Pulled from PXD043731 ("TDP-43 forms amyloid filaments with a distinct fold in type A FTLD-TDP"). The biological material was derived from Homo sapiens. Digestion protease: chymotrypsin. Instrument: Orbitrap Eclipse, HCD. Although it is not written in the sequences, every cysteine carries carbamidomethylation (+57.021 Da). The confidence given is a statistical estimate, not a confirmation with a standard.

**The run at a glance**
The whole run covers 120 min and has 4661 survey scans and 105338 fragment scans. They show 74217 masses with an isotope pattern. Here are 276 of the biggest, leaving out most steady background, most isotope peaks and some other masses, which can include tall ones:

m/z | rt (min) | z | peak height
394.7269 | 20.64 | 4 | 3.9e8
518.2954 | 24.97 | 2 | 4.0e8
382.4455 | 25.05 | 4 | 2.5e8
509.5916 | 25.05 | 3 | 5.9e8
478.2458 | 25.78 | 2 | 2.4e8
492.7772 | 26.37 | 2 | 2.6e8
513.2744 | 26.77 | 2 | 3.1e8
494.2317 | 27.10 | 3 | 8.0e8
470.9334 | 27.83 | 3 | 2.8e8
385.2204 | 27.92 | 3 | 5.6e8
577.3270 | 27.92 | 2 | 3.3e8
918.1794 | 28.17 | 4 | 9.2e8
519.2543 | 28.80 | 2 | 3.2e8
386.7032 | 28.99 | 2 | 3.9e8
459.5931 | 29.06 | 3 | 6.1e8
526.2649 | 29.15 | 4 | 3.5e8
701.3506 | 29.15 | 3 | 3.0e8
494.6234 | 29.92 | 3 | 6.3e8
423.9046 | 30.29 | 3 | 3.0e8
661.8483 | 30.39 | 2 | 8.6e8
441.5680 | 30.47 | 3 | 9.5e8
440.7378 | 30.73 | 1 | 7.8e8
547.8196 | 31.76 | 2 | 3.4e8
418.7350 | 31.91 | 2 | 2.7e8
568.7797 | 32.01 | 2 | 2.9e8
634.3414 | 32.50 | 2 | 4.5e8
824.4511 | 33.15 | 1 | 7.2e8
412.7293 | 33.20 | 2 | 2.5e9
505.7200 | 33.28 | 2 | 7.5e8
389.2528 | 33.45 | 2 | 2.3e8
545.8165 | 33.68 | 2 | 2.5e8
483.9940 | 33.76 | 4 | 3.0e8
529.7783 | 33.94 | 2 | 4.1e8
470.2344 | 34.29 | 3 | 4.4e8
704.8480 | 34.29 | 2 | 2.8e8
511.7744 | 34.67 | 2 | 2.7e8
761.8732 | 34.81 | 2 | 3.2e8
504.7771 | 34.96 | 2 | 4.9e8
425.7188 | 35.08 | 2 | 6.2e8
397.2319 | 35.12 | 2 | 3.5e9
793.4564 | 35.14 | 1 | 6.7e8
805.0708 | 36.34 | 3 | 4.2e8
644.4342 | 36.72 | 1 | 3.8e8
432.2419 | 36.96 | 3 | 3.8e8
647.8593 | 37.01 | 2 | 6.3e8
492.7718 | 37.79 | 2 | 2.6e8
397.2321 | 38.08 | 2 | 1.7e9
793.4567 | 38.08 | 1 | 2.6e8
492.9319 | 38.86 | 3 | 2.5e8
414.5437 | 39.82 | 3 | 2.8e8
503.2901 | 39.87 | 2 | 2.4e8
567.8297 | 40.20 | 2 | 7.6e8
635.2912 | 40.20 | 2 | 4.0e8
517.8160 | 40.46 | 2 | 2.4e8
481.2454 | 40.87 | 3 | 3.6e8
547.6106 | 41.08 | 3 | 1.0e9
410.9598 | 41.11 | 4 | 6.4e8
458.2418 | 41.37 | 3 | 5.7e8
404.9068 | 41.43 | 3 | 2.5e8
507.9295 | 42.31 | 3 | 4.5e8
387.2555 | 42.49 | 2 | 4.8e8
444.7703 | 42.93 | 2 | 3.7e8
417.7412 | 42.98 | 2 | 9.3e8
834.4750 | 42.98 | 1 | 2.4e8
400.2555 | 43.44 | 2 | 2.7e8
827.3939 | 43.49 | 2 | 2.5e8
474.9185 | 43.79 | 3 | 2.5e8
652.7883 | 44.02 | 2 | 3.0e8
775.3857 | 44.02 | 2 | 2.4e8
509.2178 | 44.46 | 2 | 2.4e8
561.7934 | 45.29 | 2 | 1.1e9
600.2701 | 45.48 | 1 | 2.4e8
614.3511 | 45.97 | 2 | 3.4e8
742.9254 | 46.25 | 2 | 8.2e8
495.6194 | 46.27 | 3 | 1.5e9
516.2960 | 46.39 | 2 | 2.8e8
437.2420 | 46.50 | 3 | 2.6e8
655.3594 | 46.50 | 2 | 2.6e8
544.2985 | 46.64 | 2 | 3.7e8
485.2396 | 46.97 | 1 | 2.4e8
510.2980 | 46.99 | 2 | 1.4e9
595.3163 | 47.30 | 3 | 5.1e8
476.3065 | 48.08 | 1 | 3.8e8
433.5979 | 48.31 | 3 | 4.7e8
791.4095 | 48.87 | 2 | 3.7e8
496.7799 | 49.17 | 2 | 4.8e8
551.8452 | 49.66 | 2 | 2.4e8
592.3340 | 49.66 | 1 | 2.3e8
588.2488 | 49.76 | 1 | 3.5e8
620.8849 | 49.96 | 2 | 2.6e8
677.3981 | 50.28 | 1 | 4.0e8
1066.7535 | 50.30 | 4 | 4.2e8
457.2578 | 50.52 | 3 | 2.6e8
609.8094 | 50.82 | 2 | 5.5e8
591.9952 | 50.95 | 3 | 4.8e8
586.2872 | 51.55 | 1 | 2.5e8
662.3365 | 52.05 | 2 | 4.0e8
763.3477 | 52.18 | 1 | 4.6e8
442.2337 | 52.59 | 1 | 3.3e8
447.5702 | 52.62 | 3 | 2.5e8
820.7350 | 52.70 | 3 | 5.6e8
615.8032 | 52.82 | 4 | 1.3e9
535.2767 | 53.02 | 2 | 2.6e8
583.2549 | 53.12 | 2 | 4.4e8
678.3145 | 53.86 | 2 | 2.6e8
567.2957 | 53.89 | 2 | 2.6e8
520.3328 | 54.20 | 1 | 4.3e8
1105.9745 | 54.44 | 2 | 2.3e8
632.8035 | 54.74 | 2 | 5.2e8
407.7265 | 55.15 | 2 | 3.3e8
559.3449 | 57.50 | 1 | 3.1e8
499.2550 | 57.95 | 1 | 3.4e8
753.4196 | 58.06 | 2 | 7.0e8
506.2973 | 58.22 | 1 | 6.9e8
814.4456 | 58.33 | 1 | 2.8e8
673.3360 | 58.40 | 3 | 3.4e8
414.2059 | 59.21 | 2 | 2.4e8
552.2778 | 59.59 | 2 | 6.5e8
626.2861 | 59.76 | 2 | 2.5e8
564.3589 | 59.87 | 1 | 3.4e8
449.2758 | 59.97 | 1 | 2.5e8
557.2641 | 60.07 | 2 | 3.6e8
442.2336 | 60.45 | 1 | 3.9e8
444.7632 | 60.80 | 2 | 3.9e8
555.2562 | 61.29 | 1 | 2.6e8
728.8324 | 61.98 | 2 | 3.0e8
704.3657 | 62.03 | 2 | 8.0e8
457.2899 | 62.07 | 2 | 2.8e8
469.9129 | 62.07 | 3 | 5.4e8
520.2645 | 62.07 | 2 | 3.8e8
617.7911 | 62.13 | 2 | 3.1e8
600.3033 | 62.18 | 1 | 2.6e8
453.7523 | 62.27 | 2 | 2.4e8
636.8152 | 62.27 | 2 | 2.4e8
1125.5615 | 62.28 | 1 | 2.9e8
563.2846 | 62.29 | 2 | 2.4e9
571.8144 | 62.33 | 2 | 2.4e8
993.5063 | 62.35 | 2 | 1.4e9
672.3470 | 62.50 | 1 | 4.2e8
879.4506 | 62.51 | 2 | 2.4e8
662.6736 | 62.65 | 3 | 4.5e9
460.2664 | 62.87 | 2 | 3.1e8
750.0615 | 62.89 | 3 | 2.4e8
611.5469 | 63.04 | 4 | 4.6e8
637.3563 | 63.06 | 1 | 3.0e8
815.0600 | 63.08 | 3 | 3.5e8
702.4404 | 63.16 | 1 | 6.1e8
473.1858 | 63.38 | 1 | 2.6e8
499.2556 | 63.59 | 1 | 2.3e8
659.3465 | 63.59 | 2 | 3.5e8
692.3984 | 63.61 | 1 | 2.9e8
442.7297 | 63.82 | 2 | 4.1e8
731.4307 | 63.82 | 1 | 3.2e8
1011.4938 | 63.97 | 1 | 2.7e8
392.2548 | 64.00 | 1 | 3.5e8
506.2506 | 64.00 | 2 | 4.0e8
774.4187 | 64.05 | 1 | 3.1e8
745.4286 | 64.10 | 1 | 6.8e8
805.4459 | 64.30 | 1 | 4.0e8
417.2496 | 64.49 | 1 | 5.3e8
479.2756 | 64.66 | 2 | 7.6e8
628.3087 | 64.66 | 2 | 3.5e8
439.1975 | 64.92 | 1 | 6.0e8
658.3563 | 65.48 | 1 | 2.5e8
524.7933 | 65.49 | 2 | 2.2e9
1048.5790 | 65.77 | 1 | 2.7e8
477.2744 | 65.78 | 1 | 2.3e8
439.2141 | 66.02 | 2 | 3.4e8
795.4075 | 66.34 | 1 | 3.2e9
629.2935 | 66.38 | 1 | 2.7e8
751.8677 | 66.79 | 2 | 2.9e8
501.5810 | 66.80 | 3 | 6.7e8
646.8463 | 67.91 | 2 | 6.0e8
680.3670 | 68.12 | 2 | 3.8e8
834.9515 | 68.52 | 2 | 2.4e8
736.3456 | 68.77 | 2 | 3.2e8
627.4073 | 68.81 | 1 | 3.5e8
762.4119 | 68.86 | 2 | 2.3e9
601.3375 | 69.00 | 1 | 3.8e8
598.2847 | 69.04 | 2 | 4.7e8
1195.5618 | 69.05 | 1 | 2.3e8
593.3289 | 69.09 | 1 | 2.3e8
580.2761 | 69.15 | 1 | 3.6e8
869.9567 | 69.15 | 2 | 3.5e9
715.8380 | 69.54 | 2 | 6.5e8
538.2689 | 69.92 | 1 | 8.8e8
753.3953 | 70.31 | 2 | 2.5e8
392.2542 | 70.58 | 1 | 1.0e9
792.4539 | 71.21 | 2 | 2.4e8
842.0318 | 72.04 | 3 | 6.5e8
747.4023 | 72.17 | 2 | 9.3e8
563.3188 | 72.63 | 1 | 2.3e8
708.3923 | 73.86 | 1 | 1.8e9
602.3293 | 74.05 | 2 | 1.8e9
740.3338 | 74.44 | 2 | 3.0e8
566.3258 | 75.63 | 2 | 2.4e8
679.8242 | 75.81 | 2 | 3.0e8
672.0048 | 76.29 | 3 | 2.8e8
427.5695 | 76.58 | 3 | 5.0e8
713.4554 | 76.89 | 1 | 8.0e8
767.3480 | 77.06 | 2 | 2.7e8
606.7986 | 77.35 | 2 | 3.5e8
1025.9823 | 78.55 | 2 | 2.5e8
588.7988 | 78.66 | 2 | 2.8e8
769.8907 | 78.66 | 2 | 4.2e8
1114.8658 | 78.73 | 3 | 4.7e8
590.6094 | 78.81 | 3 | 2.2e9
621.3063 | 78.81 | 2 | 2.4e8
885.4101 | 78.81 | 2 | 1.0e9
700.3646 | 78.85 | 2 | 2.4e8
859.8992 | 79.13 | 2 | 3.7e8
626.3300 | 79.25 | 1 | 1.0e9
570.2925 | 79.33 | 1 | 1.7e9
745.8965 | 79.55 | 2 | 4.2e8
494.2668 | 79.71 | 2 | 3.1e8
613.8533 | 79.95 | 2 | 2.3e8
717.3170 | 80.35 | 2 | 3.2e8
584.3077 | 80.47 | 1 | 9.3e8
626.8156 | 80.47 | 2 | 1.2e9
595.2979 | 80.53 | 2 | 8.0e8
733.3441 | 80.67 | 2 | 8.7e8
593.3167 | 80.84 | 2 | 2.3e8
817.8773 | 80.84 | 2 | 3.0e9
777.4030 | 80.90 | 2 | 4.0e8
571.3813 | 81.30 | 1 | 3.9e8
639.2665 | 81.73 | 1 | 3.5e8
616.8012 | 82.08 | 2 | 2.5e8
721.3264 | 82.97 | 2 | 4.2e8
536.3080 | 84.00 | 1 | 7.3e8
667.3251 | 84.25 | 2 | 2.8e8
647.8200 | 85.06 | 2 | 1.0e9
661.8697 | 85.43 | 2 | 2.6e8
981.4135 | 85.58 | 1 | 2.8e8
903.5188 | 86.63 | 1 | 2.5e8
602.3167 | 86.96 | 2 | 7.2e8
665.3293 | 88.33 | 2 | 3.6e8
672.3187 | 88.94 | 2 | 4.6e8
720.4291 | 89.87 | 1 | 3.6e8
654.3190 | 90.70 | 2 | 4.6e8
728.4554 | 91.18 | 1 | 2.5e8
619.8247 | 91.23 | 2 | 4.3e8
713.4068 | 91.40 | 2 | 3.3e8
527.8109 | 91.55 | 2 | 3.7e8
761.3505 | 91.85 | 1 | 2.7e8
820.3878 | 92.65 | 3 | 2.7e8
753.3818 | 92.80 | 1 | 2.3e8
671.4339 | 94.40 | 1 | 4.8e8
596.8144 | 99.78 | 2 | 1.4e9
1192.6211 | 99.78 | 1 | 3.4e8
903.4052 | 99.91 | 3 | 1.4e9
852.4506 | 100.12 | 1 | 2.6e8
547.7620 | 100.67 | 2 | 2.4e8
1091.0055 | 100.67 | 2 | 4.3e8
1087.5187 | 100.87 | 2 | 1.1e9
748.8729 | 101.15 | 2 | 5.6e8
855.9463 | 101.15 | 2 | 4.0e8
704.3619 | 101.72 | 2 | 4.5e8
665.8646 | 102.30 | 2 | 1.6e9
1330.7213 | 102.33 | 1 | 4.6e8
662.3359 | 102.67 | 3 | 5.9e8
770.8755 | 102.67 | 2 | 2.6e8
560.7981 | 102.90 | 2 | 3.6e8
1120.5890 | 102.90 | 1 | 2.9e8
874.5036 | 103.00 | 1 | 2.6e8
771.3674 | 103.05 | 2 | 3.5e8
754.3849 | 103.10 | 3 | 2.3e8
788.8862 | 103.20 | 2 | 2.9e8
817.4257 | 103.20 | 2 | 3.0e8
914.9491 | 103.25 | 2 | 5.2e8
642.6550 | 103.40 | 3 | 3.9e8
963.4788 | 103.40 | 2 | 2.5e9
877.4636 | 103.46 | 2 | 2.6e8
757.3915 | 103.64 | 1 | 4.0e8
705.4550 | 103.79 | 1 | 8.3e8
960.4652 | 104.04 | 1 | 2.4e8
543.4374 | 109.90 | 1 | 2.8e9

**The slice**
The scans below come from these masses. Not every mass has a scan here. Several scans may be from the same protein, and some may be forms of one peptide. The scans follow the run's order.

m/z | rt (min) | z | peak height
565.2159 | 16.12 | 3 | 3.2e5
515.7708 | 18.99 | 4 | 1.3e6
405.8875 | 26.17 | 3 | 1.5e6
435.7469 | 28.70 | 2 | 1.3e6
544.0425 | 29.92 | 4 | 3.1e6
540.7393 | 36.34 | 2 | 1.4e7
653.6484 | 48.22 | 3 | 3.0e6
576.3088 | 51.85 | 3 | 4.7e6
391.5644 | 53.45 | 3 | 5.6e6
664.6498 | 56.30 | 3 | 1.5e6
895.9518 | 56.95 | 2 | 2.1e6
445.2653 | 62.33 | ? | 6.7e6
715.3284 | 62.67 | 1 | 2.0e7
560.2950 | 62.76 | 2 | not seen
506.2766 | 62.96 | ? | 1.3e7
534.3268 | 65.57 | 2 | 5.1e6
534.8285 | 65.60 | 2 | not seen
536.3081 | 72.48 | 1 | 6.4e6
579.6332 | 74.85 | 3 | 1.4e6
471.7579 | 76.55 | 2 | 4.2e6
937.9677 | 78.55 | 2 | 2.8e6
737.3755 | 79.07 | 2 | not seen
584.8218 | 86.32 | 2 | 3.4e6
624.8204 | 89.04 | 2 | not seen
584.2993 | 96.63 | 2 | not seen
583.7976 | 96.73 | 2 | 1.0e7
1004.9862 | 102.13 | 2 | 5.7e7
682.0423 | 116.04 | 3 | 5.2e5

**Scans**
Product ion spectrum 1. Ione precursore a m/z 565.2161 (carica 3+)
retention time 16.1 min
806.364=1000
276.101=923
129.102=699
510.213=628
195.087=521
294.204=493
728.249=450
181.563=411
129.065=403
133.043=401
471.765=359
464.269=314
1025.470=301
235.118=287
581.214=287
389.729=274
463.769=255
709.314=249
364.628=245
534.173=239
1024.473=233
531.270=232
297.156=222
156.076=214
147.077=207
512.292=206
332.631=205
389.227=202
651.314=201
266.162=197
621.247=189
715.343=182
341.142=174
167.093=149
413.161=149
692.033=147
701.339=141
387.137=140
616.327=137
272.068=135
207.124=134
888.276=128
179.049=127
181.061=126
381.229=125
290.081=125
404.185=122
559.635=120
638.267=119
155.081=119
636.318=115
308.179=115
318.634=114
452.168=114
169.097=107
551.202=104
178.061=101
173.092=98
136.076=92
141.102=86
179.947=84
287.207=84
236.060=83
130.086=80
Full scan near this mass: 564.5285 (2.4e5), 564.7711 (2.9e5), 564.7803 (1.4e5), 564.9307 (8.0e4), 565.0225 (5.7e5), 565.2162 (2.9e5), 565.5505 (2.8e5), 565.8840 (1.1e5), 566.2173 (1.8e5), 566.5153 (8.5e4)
Fragment assignments: y1 at 179.049; y2 at 276.101; y3 at 413.161; y4 at 510.213; y5 at 638.267; y6 at 709.314; y7 at 806.364; b2 at 195.087; b4 at 452.168; b5 at 581.214; b6 at 728.249; b6²⁺ at 364.628; b7 at 888.276; y5-NH3 at 621.247; a2 at 167.093; PAQ internal at 297.156; PCE internal at 387.137; PAQPH internal at 531.270; PCEM(ox) internal at 534.173; immonium C(cam) at 133.043
Peptide call: GHPCEM(ox)CPAQPHPC
Confidence: 99%
Protein: Fibrillin-1 (FBN1, P35555)

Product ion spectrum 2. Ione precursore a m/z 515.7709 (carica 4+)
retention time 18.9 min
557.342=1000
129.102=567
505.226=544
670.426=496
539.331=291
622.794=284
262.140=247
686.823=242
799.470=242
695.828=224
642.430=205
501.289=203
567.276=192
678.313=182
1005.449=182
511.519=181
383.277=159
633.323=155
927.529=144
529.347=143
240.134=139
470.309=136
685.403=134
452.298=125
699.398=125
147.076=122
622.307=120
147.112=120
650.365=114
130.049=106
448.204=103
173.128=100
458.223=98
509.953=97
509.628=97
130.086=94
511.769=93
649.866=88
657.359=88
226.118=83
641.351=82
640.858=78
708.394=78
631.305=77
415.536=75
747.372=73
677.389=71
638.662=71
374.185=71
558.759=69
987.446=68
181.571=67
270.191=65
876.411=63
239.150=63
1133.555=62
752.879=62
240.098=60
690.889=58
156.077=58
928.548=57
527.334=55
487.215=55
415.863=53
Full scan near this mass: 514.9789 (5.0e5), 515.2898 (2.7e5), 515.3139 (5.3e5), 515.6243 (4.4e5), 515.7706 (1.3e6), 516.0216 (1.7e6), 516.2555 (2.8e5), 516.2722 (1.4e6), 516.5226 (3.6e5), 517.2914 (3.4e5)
Fragment assignments: y1 at 147.112; y2 at 262.140; y4 at 448.204; y5 at 505.226; y6 at 633.323; y7 at 747.372; y7²⁺ at 374.185; y8 at 876.411; y9 at 1005.449; y10 at 1133.555; y10²⁺ at 567.276; y11²⁺ at 631.305; y12²⁺ at 695.828; b2 at 270.191; b3 at 383.277; b4 at 470.309; b5 at 557.342; b6 at 670.426; b7 at 799.470; b8 at 927.529; b11²⁺ at 657.359; b17³⁺ at 638.662; y1-H2O at 129.102; y1-NH3 at 130.086; y5-H2O at 487.215; y9-H2O at 987.446; y10-NH3²⁺ at 558.759; y11-H2O²⁺ at 622.307; y11-NH3²⁺ at 622.794; y12-H2O²⁺ at 686.823; b4-H2O at 452.298; b5-H2O at 539.331; a5 at 529.347; a6 at 642.430; parent-NH3⁴⁺ at 511.519; SIEQ internal at 458.223; parent-NH3⁴⁺ isotope at 511.769
Peptide call: RIISSIEQKEENKGGEDK
Confidence: 99%
Protein: 14-3-3 protein epsilon (YWHAE, P62258)

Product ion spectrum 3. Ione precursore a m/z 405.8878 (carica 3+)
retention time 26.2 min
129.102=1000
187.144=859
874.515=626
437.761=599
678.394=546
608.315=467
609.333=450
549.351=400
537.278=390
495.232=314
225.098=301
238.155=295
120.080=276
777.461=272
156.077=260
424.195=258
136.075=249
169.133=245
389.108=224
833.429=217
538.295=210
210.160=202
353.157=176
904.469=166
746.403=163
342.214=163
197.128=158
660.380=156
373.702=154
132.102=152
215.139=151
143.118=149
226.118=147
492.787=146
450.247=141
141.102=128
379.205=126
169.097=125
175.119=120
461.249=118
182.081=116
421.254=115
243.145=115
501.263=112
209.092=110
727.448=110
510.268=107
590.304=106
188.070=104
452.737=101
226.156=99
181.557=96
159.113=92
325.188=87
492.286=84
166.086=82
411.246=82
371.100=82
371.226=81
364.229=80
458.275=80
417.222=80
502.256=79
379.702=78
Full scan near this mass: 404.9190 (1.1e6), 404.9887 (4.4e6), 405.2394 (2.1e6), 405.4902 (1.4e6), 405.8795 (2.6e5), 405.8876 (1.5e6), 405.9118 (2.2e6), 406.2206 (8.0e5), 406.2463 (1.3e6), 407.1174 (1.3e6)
Fragment assignments: y1 at 182.081; y4 at 538.295; y5 at 609.333; y6 at 746.403; y6²⁺ at 373.702; y7 at 833.429; y7²⁺ at 417.222; y8 at 904.469; y8²⁺ at 452.737; y9²⁺ at 501.263; b2 at 215.139; b2-H2O at 197.128; a2 at 187.144; immonium Y at 136.075
Peptide call: TLPASHATRVY
Confidence: 99%
Protein: Tuberin (TSC2, P49815)

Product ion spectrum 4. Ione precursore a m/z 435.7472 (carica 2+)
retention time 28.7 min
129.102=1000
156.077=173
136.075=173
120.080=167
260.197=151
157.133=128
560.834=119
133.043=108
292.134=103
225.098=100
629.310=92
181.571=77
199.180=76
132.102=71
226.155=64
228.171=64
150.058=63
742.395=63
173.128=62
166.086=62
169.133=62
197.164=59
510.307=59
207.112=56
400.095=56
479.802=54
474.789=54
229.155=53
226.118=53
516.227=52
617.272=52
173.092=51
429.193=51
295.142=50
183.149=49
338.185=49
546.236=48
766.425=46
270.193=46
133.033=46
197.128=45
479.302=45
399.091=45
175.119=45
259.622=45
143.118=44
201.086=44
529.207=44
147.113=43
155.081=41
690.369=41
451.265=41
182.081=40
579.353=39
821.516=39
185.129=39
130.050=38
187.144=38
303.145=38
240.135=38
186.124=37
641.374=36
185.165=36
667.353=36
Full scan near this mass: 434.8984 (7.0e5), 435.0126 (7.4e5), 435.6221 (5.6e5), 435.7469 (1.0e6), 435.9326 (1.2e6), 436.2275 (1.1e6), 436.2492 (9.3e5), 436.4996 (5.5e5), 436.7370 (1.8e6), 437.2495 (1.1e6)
Fragment assignments: y1 at 132.102; y2 at 292.134; y3 at 429.193; y4 at 516.227; y5 at 629.310; y6 at 742.395; immonium C(cam) at 133.043
Peptide call: KLLSHCL
Confidence: 90%
Protein: Hemoglobin subunit alpha (HBA1, P69905) (or a close relative)

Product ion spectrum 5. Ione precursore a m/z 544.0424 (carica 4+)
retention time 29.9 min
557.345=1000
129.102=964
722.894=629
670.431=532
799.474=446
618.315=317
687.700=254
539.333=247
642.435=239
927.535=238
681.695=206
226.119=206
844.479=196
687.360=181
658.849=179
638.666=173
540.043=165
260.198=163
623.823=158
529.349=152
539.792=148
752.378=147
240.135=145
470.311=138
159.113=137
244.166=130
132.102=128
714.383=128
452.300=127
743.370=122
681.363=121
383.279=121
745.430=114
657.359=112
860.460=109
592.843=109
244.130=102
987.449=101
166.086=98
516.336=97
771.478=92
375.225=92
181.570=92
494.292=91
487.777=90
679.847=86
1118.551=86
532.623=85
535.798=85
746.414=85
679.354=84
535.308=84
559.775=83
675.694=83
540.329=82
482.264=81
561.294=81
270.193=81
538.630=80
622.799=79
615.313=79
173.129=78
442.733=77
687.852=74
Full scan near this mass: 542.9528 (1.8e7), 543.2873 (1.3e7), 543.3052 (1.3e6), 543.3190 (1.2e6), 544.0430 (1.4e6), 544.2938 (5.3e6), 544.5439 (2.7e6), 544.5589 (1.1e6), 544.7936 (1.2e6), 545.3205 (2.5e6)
Relative to scan 2, the neutral mass is about 113.09 Da heavier. Shared peaks include scan 2's b3, b4, b5, b6, b7, b8, b11²⁺ and b17³⁺. Moved by the same mass: that scan's y1 to 260.198 (y2 here), y2 to 375.225 (y3 here), y4 to 561.294 (y5 here), y5 to 618.315 (y6 here), y6 to 746.414 (y7 here).
Fragment assignments: y1 at 132.102; y2 at 260.198; y3 at 375.225; y5 at 561.294; y6 at 618.315; y7 at 746.414; y8 at 860.460; y10 at 1118.551; y10²⁺ at 559.775; y11²⁺ at 623.823; y12²⁺ at 687.852; y13²⁺ at 752.378; b2 at 270.193; b3 at 383.279; b4 at 470.311; b5 at 557.345; b6 at 670.431; b7 at 799.474; b8 at 927.535; b10²⁺ at 592.843; b11²⁺ at 657.359; b12²⁺ at 714.383; b17³⁺ at 638.666; b18³⁺ at 681.363; y4-NH3²⁺ at 244.130; y11-NH3²⁺ at 615.313; y13-H2O²⁺ at 743.370; b4-H2O at 452.300; b5-H2O at 539.333; b5-NH3 at 540.329; a5 at 529.349; a6 at 642.435; a7 at 771.478; parent-NH3⁴⁺ at 539.792; parent-NH3⁴⁺ isotope at 540.043; b18³⁺ isotope at 681.695
Peptide call: RIISSIEQKEENKGGEDKL
Confidence: 99%
Protein: 14-3-3 protein epsilon (YWHAE, P62258)

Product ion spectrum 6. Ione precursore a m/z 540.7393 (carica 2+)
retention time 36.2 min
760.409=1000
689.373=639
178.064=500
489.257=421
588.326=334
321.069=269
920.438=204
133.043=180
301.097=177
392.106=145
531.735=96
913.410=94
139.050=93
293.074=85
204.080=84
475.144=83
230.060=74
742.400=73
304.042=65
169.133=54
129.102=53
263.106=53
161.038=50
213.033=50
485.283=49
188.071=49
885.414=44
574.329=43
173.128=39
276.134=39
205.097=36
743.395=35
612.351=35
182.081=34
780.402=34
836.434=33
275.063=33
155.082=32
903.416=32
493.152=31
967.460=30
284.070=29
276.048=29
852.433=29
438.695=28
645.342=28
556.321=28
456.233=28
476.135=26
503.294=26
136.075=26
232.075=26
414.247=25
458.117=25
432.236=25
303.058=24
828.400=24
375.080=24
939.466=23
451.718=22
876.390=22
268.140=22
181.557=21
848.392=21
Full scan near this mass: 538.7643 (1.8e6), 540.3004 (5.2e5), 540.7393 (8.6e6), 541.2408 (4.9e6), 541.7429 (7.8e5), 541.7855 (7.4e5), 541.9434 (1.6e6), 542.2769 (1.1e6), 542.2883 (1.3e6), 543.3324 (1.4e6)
Fragment assignments: y1 at 205.097; y2 at 276.134; y3 at 432.236; y4 at 489.257; y5 at 588.326; y6 at 689.373; y7 at 760.409; y8 at 920.438; b2 at 321.069; b3 at 392.106; b4 at 493.152; b8²⁺ at 438.695; y7-H2O at 742.400; y8-NH3 at 903.416; y8-H2O²⁺ at 451.718; b2-H2O at 303.058; b4-H2O at 475.144; a1 at 133.043; a2 at 293.074; parent-H2O²⁺ at 531.735; CA-CO internal at 204.080; CA internal at 232.075; TVGR internal at 414.247
Peptide call: CCATVGRAW
Confidence: 99%
Protein: Fibrillin-1 (FBN1, P35555) (or a close relative)

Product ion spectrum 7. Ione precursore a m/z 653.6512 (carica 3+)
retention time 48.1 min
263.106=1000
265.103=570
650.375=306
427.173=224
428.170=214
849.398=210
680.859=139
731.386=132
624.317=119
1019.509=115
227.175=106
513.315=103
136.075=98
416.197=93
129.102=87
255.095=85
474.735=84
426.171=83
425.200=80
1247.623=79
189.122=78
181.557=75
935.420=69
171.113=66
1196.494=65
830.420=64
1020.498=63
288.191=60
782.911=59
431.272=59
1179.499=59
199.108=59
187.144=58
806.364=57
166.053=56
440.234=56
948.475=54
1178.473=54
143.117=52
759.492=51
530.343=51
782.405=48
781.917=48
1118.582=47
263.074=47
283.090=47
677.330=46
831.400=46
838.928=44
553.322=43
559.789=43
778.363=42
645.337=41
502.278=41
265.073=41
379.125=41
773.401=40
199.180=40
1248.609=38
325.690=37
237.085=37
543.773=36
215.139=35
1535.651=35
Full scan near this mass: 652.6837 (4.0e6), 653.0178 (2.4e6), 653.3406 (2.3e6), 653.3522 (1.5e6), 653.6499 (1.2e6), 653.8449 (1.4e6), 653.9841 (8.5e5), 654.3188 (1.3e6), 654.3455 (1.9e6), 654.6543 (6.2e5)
Fragment assignments: y4 at 440.234; y5 at 553.322; y6 at 650.375; y6²⁺ at 325.690; b5 at 677.330; b6 at 806.364; b7 at 935.420; b9 at 1196.494; b9-H2O at 1178.473; immonium Y at 136.075
Peptide call: LRYEDEECTLPIAGRH
Confidence: 90%
Protein: Fibrillin-1 (FBN1, P35555)

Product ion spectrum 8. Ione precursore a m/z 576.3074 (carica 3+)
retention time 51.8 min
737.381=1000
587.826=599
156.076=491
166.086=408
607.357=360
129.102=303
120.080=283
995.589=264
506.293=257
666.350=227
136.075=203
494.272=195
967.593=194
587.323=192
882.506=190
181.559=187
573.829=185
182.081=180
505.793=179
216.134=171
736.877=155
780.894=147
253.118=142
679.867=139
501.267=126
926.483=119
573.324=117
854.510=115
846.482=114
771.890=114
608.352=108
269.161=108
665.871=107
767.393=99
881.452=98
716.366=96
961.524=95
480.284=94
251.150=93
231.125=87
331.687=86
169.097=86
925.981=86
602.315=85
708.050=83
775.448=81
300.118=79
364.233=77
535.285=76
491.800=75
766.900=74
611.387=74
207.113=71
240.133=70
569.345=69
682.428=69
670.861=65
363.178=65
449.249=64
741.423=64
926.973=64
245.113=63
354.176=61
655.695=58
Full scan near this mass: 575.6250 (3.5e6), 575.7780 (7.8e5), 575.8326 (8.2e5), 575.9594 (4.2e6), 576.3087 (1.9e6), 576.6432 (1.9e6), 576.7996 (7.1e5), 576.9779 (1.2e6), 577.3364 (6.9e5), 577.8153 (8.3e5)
Fragment assignments: y1 at 166.086; y4 at 480.284; y6 at 666.350; y7 at 767.393; b4 at 494.272; b5 at 607.357; b7 at 775.448; b8 at 846.482; b3-H2O at 363.178; a2 at 216.134; PAA internal at 240.133; PAAN internal at 354.176; HLI internal at 364.233; immonium F at 120.080
Peptide call: DKHLIPAANTGESKVF
Confidence: 99%
Protein: 14-3-3 protein epsilon (YWHAE, P62258)

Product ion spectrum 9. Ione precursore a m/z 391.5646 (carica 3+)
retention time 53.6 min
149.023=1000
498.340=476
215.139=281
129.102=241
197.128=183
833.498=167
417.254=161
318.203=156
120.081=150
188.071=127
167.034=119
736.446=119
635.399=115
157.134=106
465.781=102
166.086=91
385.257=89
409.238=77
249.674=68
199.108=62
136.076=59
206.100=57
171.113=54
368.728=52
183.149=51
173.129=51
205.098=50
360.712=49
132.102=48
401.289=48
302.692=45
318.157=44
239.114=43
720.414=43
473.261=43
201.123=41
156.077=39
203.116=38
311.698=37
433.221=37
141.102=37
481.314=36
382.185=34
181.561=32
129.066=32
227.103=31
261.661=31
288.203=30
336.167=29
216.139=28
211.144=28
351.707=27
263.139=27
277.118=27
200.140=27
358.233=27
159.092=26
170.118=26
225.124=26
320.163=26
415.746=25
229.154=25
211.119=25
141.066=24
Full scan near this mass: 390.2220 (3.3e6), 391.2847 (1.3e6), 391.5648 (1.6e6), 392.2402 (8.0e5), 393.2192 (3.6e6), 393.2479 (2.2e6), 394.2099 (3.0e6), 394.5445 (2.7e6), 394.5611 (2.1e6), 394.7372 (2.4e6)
Fragment assignments: y1 at 132.102; y2 at 288.203; y3 at 401.289; y4 at 498.340; y4²⁺ at 249.674; y5 at 635.399; y5²⁺ at 318.203; y6 at 736.446; y6²⁺ at 368.728; y7 at 833.498; y7²⁺ at 417.254; y8²⁺ at 465.781; y4-NH3 at 481.314; b2-H2O at 225.124; a2 at 215.139; PTH-H2O internal at 318.157; PTH internal at 336.167; PPTH internal at 433.221
Peptide call: ELPPTHPIRL
Confidence: 99%
Protein: 14-3-3 protein epsilon (YWHAE, P62258)

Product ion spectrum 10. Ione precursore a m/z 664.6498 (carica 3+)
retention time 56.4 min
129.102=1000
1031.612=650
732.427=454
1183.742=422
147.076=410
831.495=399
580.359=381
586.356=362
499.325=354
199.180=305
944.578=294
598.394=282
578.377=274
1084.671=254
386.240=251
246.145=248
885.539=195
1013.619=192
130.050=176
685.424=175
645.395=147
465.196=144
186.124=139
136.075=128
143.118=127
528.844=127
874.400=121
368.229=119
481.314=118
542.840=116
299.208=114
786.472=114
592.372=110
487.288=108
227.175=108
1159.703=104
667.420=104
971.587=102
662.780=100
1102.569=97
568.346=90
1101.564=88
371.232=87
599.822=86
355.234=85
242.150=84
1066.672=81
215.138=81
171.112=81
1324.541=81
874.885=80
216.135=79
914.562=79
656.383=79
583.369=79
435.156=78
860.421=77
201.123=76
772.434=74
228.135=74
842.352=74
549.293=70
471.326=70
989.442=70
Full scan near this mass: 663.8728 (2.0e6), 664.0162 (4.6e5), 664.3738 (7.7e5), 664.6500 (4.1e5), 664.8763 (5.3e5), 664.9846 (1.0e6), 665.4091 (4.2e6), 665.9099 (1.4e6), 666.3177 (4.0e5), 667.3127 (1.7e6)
Fragment assignments: y4 at 465.196; y8 at 874.400; y9 at 989.442; y12 at 1324.541; y12²⁺ at 662.780; b2 at 227.175; b3 at 355.234; y16-NH3²⁺ at 874.885; a2 at 199.180; immonium Y at 136.075
Peptide call: ILQAEIGDYDSGKHPEGY
Confidence: 90%
Protein: FERM domain-containing protein 5 (FRMD5, Q7Z6J6)

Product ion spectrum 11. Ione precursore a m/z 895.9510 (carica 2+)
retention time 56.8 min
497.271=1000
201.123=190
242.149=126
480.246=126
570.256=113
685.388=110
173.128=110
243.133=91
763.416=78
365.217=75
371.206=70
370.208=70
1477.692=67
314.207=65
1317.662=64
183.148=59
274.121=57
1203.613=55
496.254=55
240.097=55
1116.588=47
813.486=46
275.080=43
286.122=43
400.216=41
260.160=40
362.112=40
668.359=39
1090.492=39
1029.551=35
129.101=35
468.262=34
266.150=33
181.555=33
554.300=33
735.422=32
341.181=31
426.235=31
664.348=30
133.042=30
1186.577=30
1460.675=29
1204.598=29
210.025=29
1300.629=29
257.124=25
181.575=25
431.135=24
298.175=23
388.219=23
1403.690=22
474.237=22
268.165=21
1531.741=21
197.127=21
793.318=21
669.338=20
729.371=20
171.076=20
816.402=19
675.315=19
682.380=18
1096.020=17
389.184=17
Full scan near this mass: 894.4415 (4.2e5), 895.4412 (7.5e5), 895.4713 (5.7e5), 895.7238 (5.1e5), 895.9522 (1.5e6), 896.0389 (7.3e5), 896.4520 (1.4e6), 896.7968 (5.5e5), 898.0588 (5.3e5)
Fragment assignments: y2 at 260.160; y3 at 388.219; y6 at 685.388; y7 at 813.486; y9 at 1029.551; y10 at 1116.588; y11 at 1203.613; y12 at 1317.662; y13 at 1477.692; b2 at 201.123; b3 at 314.207; b4 at 474.237; b6 at 675.315; b13 at 1403.690; b14 at 1531.741; y2-H2O at 242.149; y2-NH3 at 243.133; y3-H2O at 370.208; y6-NH3 at 668.359; y12-NH3 at 1300.629; y13-NH3 at 1460.675; a2 at 173.128; PTV internal at 298.175; CNS internal at 362.112; PTVQ internal at 426.235; immonium C(cam) at 133.042
Peptide call: SLICNSSSEKPTVQQL
Confidence: 99%
Protein: Phospholipase A-2-activating protein (PLAA, Q9Y263)

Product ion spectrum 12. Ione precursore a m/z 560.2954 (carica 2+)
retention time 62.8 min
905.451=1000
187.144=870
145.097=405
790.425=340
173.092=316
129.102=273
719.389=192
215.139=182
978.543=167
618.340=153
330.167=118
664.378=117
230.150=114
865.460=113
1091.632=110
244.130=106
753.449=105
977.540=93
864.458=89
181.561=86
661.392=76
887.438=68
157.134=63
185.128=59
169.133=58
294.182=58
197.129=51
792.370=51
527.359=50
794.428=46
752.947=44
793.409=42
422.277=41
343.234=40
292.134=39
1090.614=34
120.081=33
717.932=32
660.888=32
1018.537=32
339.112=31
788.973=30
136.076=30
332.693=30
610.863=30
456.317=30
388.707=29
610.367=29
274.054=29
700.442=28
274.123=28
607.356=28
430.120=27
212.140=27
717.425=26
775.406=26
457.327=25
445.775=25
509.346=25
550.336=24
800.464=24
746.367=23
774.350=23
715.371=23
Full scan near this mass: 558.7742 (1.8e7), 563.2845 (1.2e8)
Fragment assignments: y2 at 292.134; y5 at 618.340; y6 at 719.389; y7 at 790.425; y8 at 905.451; y9 at 1018.537; b2 at 215.139; b3 at 330.167; b7 at 715.371; y2-H2O at 274.123; y8-H2O at 887.438; b2-H2O at 197.129; a2 at 187.144; AT-CO internal at 145.097; AT internal at 173.092
Peptide call: TLDATGRICL
Confidence: 99%
Protein: Fibrillin-1 (FBN1, P35555)

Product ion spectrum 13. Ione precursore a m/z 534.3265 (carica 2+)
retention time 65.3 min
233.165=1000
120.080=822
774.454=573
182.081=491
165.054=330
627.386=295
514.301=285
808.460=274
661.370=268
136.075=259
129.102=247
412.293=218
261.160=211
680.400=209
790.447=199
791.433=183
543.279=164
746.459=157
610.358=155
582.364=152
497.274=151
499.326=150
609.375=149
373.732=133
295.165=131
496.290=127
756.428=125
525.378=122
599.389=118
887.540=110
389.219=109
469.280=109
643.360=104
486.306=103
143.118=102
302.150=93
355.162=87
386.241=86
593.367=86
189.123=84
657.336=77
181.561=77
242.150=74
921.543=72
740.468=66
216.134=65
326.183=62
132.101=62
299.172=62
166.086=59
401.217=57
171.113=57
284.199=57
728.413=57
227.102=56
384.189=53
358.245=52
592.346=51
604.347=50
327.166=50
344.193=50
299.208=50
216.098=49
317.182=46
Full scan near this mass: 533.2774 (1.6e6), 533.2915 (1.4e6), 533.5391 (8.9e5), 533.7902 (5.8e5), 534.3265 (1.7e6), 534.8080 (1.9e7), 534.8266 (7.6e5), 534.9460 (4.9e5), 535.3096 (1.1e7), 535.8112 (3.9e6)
Fragment assignments: y1 at 132.101; y2 at 189.123; y3 at 317.182; y5 at 543.279; b2 at 171.113; b3 at 299.208; b4 at 412.293; b5 at 525.378; y3-H2O at 299.172; a2 at 143.118
Peptide call: AVKILPEQGL
Confidence: 90%
Protein: Phospholipase A-2-activating protein (PLAA, Q9Y263)

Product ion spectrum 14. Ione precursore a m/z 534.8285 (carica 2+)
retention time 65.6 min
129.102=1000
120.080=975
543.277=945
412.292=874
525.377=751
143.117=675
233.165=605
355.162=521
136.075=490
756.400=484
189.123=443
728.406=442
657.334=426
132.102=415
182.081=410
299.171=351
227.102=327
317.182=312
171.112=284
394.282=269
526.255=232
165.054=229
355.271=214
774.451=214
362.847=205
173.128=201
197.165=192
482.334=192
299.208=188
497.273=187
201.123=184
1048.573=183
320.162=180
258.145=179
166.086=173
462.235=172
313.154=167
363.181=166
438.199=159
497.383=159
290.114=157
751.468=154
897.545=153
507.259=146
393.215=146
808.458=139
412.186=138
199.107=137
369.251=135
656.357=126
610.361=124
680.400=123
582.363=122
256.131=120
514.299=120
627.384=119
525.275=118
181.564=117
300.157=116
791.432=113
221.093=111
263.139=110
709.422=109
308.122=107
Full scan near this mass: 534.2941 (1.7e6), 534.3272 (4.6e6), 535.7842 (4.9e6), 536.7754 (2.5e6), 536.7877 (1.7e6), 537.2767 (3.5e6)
Fragment assignments: y1 at 132.102; y2 at 189.123; y3 at 317.182; y5 at 543.277; y6 at 656.357; y8 at 897.545; b2 at 171.112; b3 at 299.208; b4 at 412.292; b5 at 525.377; b7 at 751.468; y3-H2O at 299.171; y3-NH3 at 300.157; y5-NH3 at 526.255; b4-H2O at 394.282; a2 at 143.117; a5 at 497.383; PEQ internal at 355.162; KIL internal at 355.271; PEQG internal at 412.186
Peptide call: AVKILPEQGL isolated at M+1
Confidence: 99%
Protein: Phospholipase A-2-activating protein (PLAA, Q9Y263)

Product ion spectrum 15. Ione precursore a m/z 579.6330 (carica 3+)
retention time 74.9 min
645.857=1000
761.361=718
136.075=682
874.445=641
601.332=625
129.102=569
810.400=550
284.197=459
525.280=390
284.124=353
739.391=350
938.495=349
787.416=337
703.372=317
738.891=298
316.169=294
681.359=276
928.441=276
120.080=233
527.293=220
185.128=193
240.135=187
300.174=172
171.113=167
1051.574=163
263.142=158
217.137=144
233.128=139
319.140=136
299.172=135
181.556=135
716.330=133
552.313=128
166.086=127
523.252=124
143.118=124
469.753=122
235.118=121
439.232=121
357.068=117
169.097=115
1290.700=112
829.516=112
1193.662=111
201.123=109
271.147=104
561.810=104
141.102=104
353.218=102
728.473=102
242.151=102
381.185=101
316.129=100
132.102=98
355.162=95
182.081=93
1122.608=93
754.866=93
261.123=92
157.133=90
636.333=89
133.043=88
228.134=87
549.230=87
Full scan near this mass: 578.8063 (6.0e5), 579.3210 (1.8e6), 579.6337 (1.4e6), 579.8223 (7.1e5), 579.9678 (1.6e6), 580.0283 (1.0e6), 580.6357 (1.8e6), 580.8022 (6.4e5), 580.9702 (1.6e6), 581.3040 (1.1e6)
Fragment assignments: y1 at 182.081; y3 at 439.232; y4 at 552.313; y5 at 681.359; y6 at 810.400; y7 at 938.495; y7²⁺ at 469.753; y8 at 1051.574; y9 at 1122.608; y9²⁺ at 561.810; y10 at 1193.662; y11 at 1290.700; y11²⁺ at 645.857; y12²⁺ at 703.372; y13²⁺ at 738.891; y14²⁺ at 787.416; y14³⁺ at 525.280; b2 at 261.123; a2 at 233.128; PAA internal at 240.135; PAD internal at 284.124; PAAL internal at 353.218; ADPA internal at 355.162; PADPAA internal at 523.252; immonium Y at 136.075; y13²⁺ isotope at 739.391
Peptide call: YPADPAALKEEITRY
Confidence: 99%
Protein: FERM domain-containing protein 5 (FRMD5, Q7Z6J6)

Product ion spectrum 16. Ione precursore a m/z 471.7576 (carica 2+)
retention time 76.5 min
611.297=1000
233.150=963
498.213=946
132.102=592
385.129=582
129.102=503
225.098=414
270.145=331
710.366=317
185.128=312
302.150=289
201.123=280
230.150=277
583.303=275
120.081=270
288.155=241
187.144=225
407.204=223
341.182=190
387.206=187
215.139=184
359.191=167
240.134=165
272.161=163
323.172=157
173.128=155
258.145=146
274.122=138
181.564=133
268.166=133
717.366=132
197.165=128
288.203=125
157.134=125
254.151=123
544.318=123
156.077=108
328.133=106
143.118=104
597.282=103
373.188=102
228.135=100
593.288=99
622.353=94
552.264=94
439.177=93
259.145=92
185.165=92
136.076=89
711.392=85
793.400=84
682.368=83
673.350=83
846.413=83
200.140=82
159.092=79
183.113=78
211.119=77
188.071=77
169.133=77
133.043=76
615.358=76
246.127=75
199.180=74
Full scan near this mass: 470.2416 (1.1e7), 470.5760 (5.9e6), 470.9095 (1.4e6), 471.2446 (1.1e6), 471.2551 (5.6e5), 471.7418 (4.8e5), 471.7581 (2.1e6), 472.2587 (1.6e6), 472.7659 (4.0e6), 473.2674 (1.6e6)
Fragment assignments: y1 at 132.102; y2 at 233.150; b2 at 225.098; b3 at 385.129; b4 at 498.213; b5 at 611.297; b6 at 710.366; y2-H2O at 215.139; b5-H2O at 593.288; b7-H2O at 793.400; a5 at 583.303; a6 at 682.368; CLL internal at 387.206; immonium C(cam) at 133.043
Peptide call: SHCLLVTL
Confidence: 99%
Protein: Hemoglobin subunit alpha (HBA1, P69905) (or a close relative)

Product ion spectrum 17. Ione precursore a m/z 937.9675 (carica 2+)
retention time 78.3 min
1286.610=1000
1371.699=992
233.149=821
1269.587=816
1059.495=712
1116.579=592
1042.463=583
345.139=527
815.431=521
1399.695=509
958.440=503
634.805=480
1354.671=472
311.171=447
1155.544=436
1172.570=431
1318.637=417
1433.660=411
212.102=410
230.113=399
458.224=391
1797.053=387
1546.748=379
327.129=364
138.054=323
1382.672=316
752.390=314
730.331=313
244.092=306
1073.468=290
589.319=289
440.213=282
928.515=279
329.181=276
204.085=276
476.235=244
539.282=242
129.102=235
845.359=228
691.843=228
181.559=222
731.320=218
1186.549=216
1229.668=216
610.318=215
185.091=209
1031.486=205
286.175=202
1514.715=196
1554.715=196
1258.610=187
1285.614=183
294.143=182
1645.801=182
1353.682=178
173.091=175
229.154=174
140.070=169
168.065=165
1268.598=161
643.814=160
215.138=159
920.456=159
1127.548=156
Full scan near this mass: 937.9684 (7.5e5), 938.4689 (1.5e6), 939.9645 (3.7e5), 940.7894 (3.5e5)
Fragment assignments: y2 at 233.149; y5 at 476.235; y6 at 589.319; y12 at 1318.637; y13 at 1433.660; y14 at 1546.748; y15 at 1645.801; b2 at 230.113; b3 at 329.181; b9 at 1059.495; b10 at 1172.570; b11 at 1286.610; b11²⁺ at 643.814; b12 at 1399.695; b13 at 1514.715; y2-H2O at 215.138; y3-H2O at 286.175; y5-H2O at 458.224; b2-H2O at 212.102; b3-H2O at 311.171; b5-H2O at 539.282; b9-NH3 at 1042.463; b10-NH3 at 1155.544; b11-H2O at 1268.598; b11-NH3 at 1269.587; b11-H2O²⁺ at 634.805; b12-NH3 at 1382.672; b12-NH3²⁺ at 691.843; b14-NH3 at 1554.715; a9 at 1031.486; a11 at 1258.610; a12 at 1371.699; AT internal at 173.091; N(deam)GA internal at 244.092; N(deam)GAT internal at 345.139
Peptide call: QTVIDGRCEININ(deam)GATL
Confidence: 99%
Protein: Fibrillin-1 (FBN1, P35555)

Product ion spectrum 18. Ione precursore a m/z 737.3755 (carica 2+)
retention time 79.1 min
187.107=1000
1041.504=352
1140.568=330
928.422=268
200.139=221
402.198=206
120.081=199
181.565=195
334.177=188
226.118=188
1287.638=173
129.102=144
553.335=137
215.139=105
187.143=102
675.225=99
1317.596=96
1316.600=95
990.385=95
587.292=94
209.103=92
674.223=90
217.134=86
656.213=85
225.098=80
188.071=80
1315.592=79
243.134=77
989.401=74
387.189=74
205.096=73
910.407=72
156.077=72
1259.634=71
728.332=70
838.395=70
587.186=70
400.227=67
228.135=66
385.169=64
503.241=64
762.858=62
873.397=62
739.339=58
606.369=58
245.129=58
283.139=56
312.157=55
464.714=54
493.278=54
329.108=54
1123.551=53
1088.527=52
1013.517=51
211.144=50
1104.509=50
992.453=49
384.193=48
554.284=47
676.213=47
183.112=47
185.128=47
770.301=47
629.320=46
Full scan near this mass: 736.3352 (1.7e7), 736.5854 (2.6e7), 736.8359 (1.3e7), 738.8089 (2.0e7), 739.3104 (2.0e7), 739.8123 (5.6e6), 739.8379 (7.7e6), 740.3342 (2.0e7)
Fragment assignments: y2 at 187.107; y3 at 334.177; b2 at 200.139; b5 at 587.292; b8 at 928.422; b8²⁺ at 464.714; b9 at 1041.504; b10 at 1140.568; b11 at 1287.638; b2-NH3 at 183.112; b8-H2O at 910.407; b10-NH3 at 1123.551; AI internal at 185.128; FP-CO internal at 217.134; IN internal at 228.135; FP internal at 245.129; PEDIV internal at 554.284; immonium F at 120.081
Peptide call: KAINCPEDIVFPA
Confidence: 99%
Protein: Phospholipase A-2-activating protein (PLAA, Q9Y263)

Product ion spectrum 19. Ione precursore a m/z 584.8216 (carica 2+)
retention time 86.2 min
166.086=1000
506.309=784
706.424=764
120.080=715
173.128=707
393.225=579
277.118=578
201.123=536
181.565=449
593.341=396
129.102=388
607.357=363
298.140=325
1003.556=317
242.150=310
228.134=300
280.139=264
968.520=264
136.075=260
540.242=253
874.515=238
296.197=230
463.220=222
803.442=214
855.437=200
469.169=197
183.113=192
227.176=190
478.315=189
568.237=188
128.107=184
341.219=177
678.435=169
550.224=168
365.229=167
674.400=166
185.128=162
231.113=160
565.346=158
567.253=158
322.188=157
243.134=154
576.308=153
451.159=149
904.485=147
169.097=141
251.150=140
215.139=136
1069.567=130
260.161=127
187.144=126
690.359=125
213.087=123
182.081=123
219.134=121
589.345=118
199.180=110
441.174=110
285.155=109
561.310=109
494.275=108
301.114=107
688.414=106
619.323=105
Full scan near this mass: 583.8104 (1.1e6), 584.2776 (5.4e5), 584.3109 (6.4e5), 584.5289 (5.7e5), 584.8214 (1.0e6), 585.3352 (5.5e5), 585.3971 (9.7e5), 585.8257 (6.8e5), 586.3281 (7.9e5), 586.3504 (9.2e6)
Fragment assignments: y1 at 166.086; y4 at 463.220; y5 at 576.308; y8 at 855.437; y9 at 968.520; y10 at 1069.567; b2 at 201.123; b6 at 593.341; b7 at 706.424; b9 at 874.515; b10 at 1003.556; y2-H2O at 277.118; b2-H2O at 183.113; b3-H2O at 296.197; b7-H2O at 688.414; a2 at 173.128; a6 at 565.346; PA internal at 169.097; LA internal at 185.128; TL-CO internal at 187.144; TL internal at 215.139; HL internal at 251.150; AAH internal at 280.139; PAE internal at 298.140; AHL internal at 322.188; LAAH internal at 393.225; immonium F at 120.080
Peptide call: VTLAAHLPAEF
Confidence: 99%
Protein: Hemoglobin subunit alpha (HBA1, P69905) (or a close relative)

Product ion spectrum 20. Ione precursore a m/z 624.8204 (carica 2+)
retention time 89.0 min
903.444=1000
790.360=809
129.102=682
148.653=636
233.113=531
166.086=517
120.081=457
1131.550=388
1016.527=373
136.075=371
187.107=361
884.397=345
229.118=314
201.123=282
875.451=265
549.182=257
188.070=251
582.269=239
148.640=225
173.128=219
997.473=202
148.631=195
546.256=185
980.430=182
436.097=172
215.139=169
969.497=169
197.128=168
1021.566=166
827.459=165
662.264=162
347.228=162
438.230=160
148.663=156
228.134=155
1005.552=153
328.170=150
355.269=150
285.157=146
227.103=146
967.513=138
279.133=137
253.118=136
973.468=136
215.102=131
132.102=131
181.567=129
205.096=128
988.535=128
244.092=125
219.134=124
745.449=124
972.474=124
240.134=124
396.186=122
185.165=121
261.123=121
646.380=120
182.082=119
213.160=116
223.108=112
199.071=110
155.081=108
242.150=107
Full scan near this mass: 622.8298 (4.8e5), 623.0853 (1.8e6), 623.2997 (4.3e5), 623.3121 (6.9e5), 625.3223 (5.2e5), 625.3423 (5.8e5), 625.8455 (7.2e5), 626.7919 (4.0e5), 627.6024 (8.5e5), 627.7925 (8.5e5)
Fragment assignments: y2 at 233.113; b3 at 355.269; b6 at 790.360; b7 at 903.444; b8 at 1016.527; b9 at 1131.550; y2-H2O at 215.102; a7 at 875.451; a8 at 988.535; CCD internal at 436.097; ICCD internal at 549.182
Peptide call: KLICCDILDV
Confidence: 99%
Protein: 14-3-3 protein epsilon (YWHAE, P62258)

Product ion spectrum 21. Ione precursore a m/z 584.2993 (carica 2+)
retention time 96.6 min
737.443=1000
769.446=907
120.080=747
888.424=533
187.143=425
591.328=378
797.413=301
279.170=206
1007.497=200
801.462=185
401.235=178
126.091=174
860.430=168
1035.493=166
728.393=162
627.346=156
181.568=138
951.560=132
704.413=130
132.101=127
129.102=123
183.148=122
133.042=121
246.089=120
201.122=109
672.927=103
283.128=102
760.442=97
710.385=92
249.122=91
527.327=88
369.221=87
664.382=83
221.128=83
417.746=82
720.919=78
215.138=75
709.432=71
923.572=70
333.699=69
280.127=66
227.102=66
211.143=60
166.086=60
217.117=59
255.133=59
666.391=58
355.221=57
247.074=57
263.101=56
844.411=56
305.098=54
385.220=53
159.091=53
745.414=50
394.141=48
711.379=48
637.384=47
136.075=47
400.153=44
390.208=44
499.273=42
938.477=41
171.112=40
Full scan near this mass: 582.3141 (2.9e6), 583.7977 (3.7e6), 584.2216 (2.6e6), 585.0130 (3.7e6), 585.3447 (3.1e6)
Fragment assignments: y1 at 132.101; y2 at 279.170; y7 at 938.477; b3 at 385.220; b5 at 627.346; b6 at 728.393; b7 at 888.424; b8 at 1035.493; b6-H2O at 710.385; a2 at 201.122; a7 at 860.430; a8 at 1007.497; immonium F at 120.080; immonium C(cam) at 133.042
Peptide call: DIRLETCFL isolated at M+1
Confidence: 99%
Protein: Fibrillin-1 (FBN1, P35555)

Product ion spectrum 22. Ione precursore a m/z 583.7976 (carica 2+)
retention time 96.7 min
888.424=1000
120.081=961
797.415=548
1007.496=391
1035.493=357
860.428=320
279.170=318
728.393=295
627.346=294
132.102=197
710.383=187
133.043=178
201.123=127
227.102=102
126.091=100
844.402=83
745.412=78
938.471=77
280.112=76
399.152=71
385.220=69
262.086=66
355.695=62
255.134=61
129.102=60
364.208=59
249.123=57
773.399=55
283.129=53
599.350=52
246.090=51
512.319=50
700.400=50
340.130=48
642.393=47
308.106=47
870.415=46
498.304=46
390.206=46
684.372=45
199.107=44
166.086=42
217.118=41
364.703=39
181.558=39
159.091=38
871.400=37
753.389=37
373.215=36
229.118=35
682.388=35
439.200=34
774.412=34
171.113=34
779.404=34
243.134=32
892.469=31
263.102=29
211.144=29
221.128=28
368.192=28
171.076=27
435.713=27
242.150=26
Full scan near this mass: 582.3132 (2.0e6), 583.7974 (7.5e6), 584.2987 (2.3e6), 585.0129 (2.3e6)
Fragment assignments: y1 at 132.102; y2 at 279.170; y3 at 439.200; y7 at 938.471; b2 at 229.118; b3 at 385.220; b4 at 498.304; b5 at 627.346; b6 at 728.393; b6²⁺ at 364.703; b7 at 888.424; b8 at 1035.493; b3-NH3 at 368.192; b6-H2O at 710.383; b6-H2O²⁺ at 355.695; b7-H2O at 870.415; b7-NH3 at 871.400; b7-H2O²⁺ at 435.713; a2 at 201.123; a5 at 599.350; a6 at 700.400; a7 at 860.428; a8 at 1007.496; LE internal at 243.134; TC internal at 262.086; CF-CO internal at 280.112; CF internal at 308.106; IRLE internal at 512.319; immonium F at 120.081; immonium C(cam) at 133.043
Peptide call: DIRLETCFL
Confidence: 99%
Protein: Fibrillin-1 (FBN1, P35555)

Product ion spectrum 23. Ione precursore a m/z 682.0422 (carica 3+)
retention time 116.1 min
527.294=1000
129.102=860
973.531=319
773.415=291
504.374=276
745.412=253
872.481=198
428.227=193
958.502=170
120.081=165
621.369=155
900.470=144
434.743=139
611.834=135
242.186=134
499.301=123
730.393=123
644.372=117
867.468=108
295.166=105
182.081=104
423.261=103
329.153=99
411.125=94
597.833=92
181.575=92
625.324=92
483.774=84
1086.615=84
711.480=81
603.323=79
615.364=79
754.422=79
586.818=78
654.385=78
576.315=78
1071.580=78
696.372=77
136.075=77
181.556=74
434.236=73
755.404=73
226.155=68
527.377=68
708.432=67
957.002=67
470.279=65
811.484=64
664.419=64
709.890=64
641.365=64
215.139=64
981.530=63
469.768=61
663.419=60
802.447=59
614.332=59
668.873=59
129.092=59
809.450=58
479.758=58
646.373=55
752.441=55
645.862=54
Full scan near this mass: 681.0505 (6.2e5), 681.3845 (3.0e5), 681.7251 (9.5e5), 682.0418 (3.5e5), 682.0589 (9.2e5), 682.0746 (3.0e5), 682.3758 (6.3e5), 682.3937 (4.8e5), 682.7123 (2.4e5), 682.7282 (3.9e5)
Fragment assignments: y5 at 644.372; y6 at 773.415; y7 at 872.481; y8 at 973.531; y9 at 1086.615; b2²⁺ at 129.102; b6 at 615.364; b7 at 730.393; b9 at 958.502; b9²⁺ at 479.758; b10 at 1071.580; b11²⁺ at 586.818; b16²⁺ at 900.470; b17²⁺ at 957.002; y6-H2O at 755.404; y7-NH3²⁺ at 428.227; b10-H2O²⁺ at 527.294; LT internal at 215.139
Peptide call: KKVAGMDVELTVEERNLL
Confidence: 99%
Protein: 14-3-3 protein epsilon (YWHAE, P62258)

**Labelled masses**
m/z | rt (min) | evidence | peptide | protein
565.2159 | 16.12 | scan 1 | GHPCEM(ox)CPAQPHPC | FBN1
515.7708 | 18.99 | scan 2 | RIISSIEQKEENKGGEDK | YWHAE
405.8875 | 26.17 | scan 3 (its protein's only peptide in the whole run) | TLPASHATRVY | TSC2 (rests on one peptide)
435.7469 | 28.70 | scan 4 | KLLSHCL | HBA1 (or a close relative)
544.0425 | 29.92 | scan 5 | RIISSIEQKEENKGGEDKL | YWHAE
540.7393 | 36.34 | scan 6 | CCATVGRAW | FBN1 (or a close relative)
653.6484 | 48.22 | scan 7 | LRYEDEECTLPIAGRH | FBN1
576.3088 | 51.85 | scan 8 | DKHLIPAANTGESKVF | YWHAE
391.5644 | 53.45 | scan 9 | ELPPTHPIRL | YWHAE
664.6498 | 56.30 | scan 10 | ILQAEIGDYDSGKHPEGY | FRMD5
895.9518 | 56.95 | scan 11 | SLICNSSSEKPTVQQL | PLAA
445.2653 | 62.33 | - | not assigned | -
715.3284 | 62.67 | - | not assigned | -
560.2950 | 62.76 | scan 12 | TLDATGRICL | FBN1
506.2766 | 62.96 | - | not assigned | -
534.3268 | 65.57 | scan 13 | AVKILPEQGL | PLAA
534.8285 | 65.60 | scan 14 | AVKILPEQGL isolated at M+1 | PLAA
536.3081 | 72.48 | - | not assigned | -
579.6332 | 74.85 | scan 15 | YPADPAALKEEITRY | FRMD5
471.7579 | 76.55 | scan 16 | SHCLLVTL | HBA1 (or a close relative)
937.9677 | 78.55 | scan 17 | QTVIDGRCEININ(deam)GATL | FBN1
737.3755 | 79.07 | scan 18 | KAINCPEDIVFPA | PLAA
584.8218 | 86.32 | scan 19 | VTLAAHLPAEF | HBA1 (or a close relative)
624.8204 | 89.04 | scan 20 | KLICCDILDV | YWHAE
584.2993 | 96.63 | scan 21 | DIRLETCFL isolated at M+1 | FBN1
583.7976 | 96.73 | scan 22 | DIRLETCFL | FBN1
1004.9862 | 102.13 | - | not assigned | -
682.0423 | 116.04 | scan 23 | KKVAGMDVELTVEERNLL | YWHAE

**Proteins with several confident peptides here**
- Scans 1, 6, 7, 12, 17, 21 and 22: 6 peptides of Fibrillin-1 (FBN1, P35555). These scans cover residues 209-231, 855-871 and 942-975 of its 2871 residues. 1 of the peptides could also come from a close relative.
- Scans 2, 5, 8, 9, 20 and 23: 6 peptides of 14-3-3 protein epsilon (YWHAE, P62258). These scans cover residues 28-45, 61-79, 94-103, 105-120 and 162-171 of its 255 residues.
- Scans 4, 16 and 19: 3 peptides of Hemoglobin subunit alpha (HBA1, P69905). These scans cover residues 100-118 of its 142 residues. 2 of the peptides could also come from a close relative.
- Scans 10 and 15: 2 peptides of FERM domain-containing protein 5 (FRMD5, Q7Z6J6). These scans cover residues 97-111 and 140-157 of its 570 residues.
- Scans 11, 13, 14 and 18: 3 peptides of Phospholipase A-2-activating protein (PLAA, Q9Y263). These scans cover residues 156-165, 581-596 and 601-613 of its 795 residues.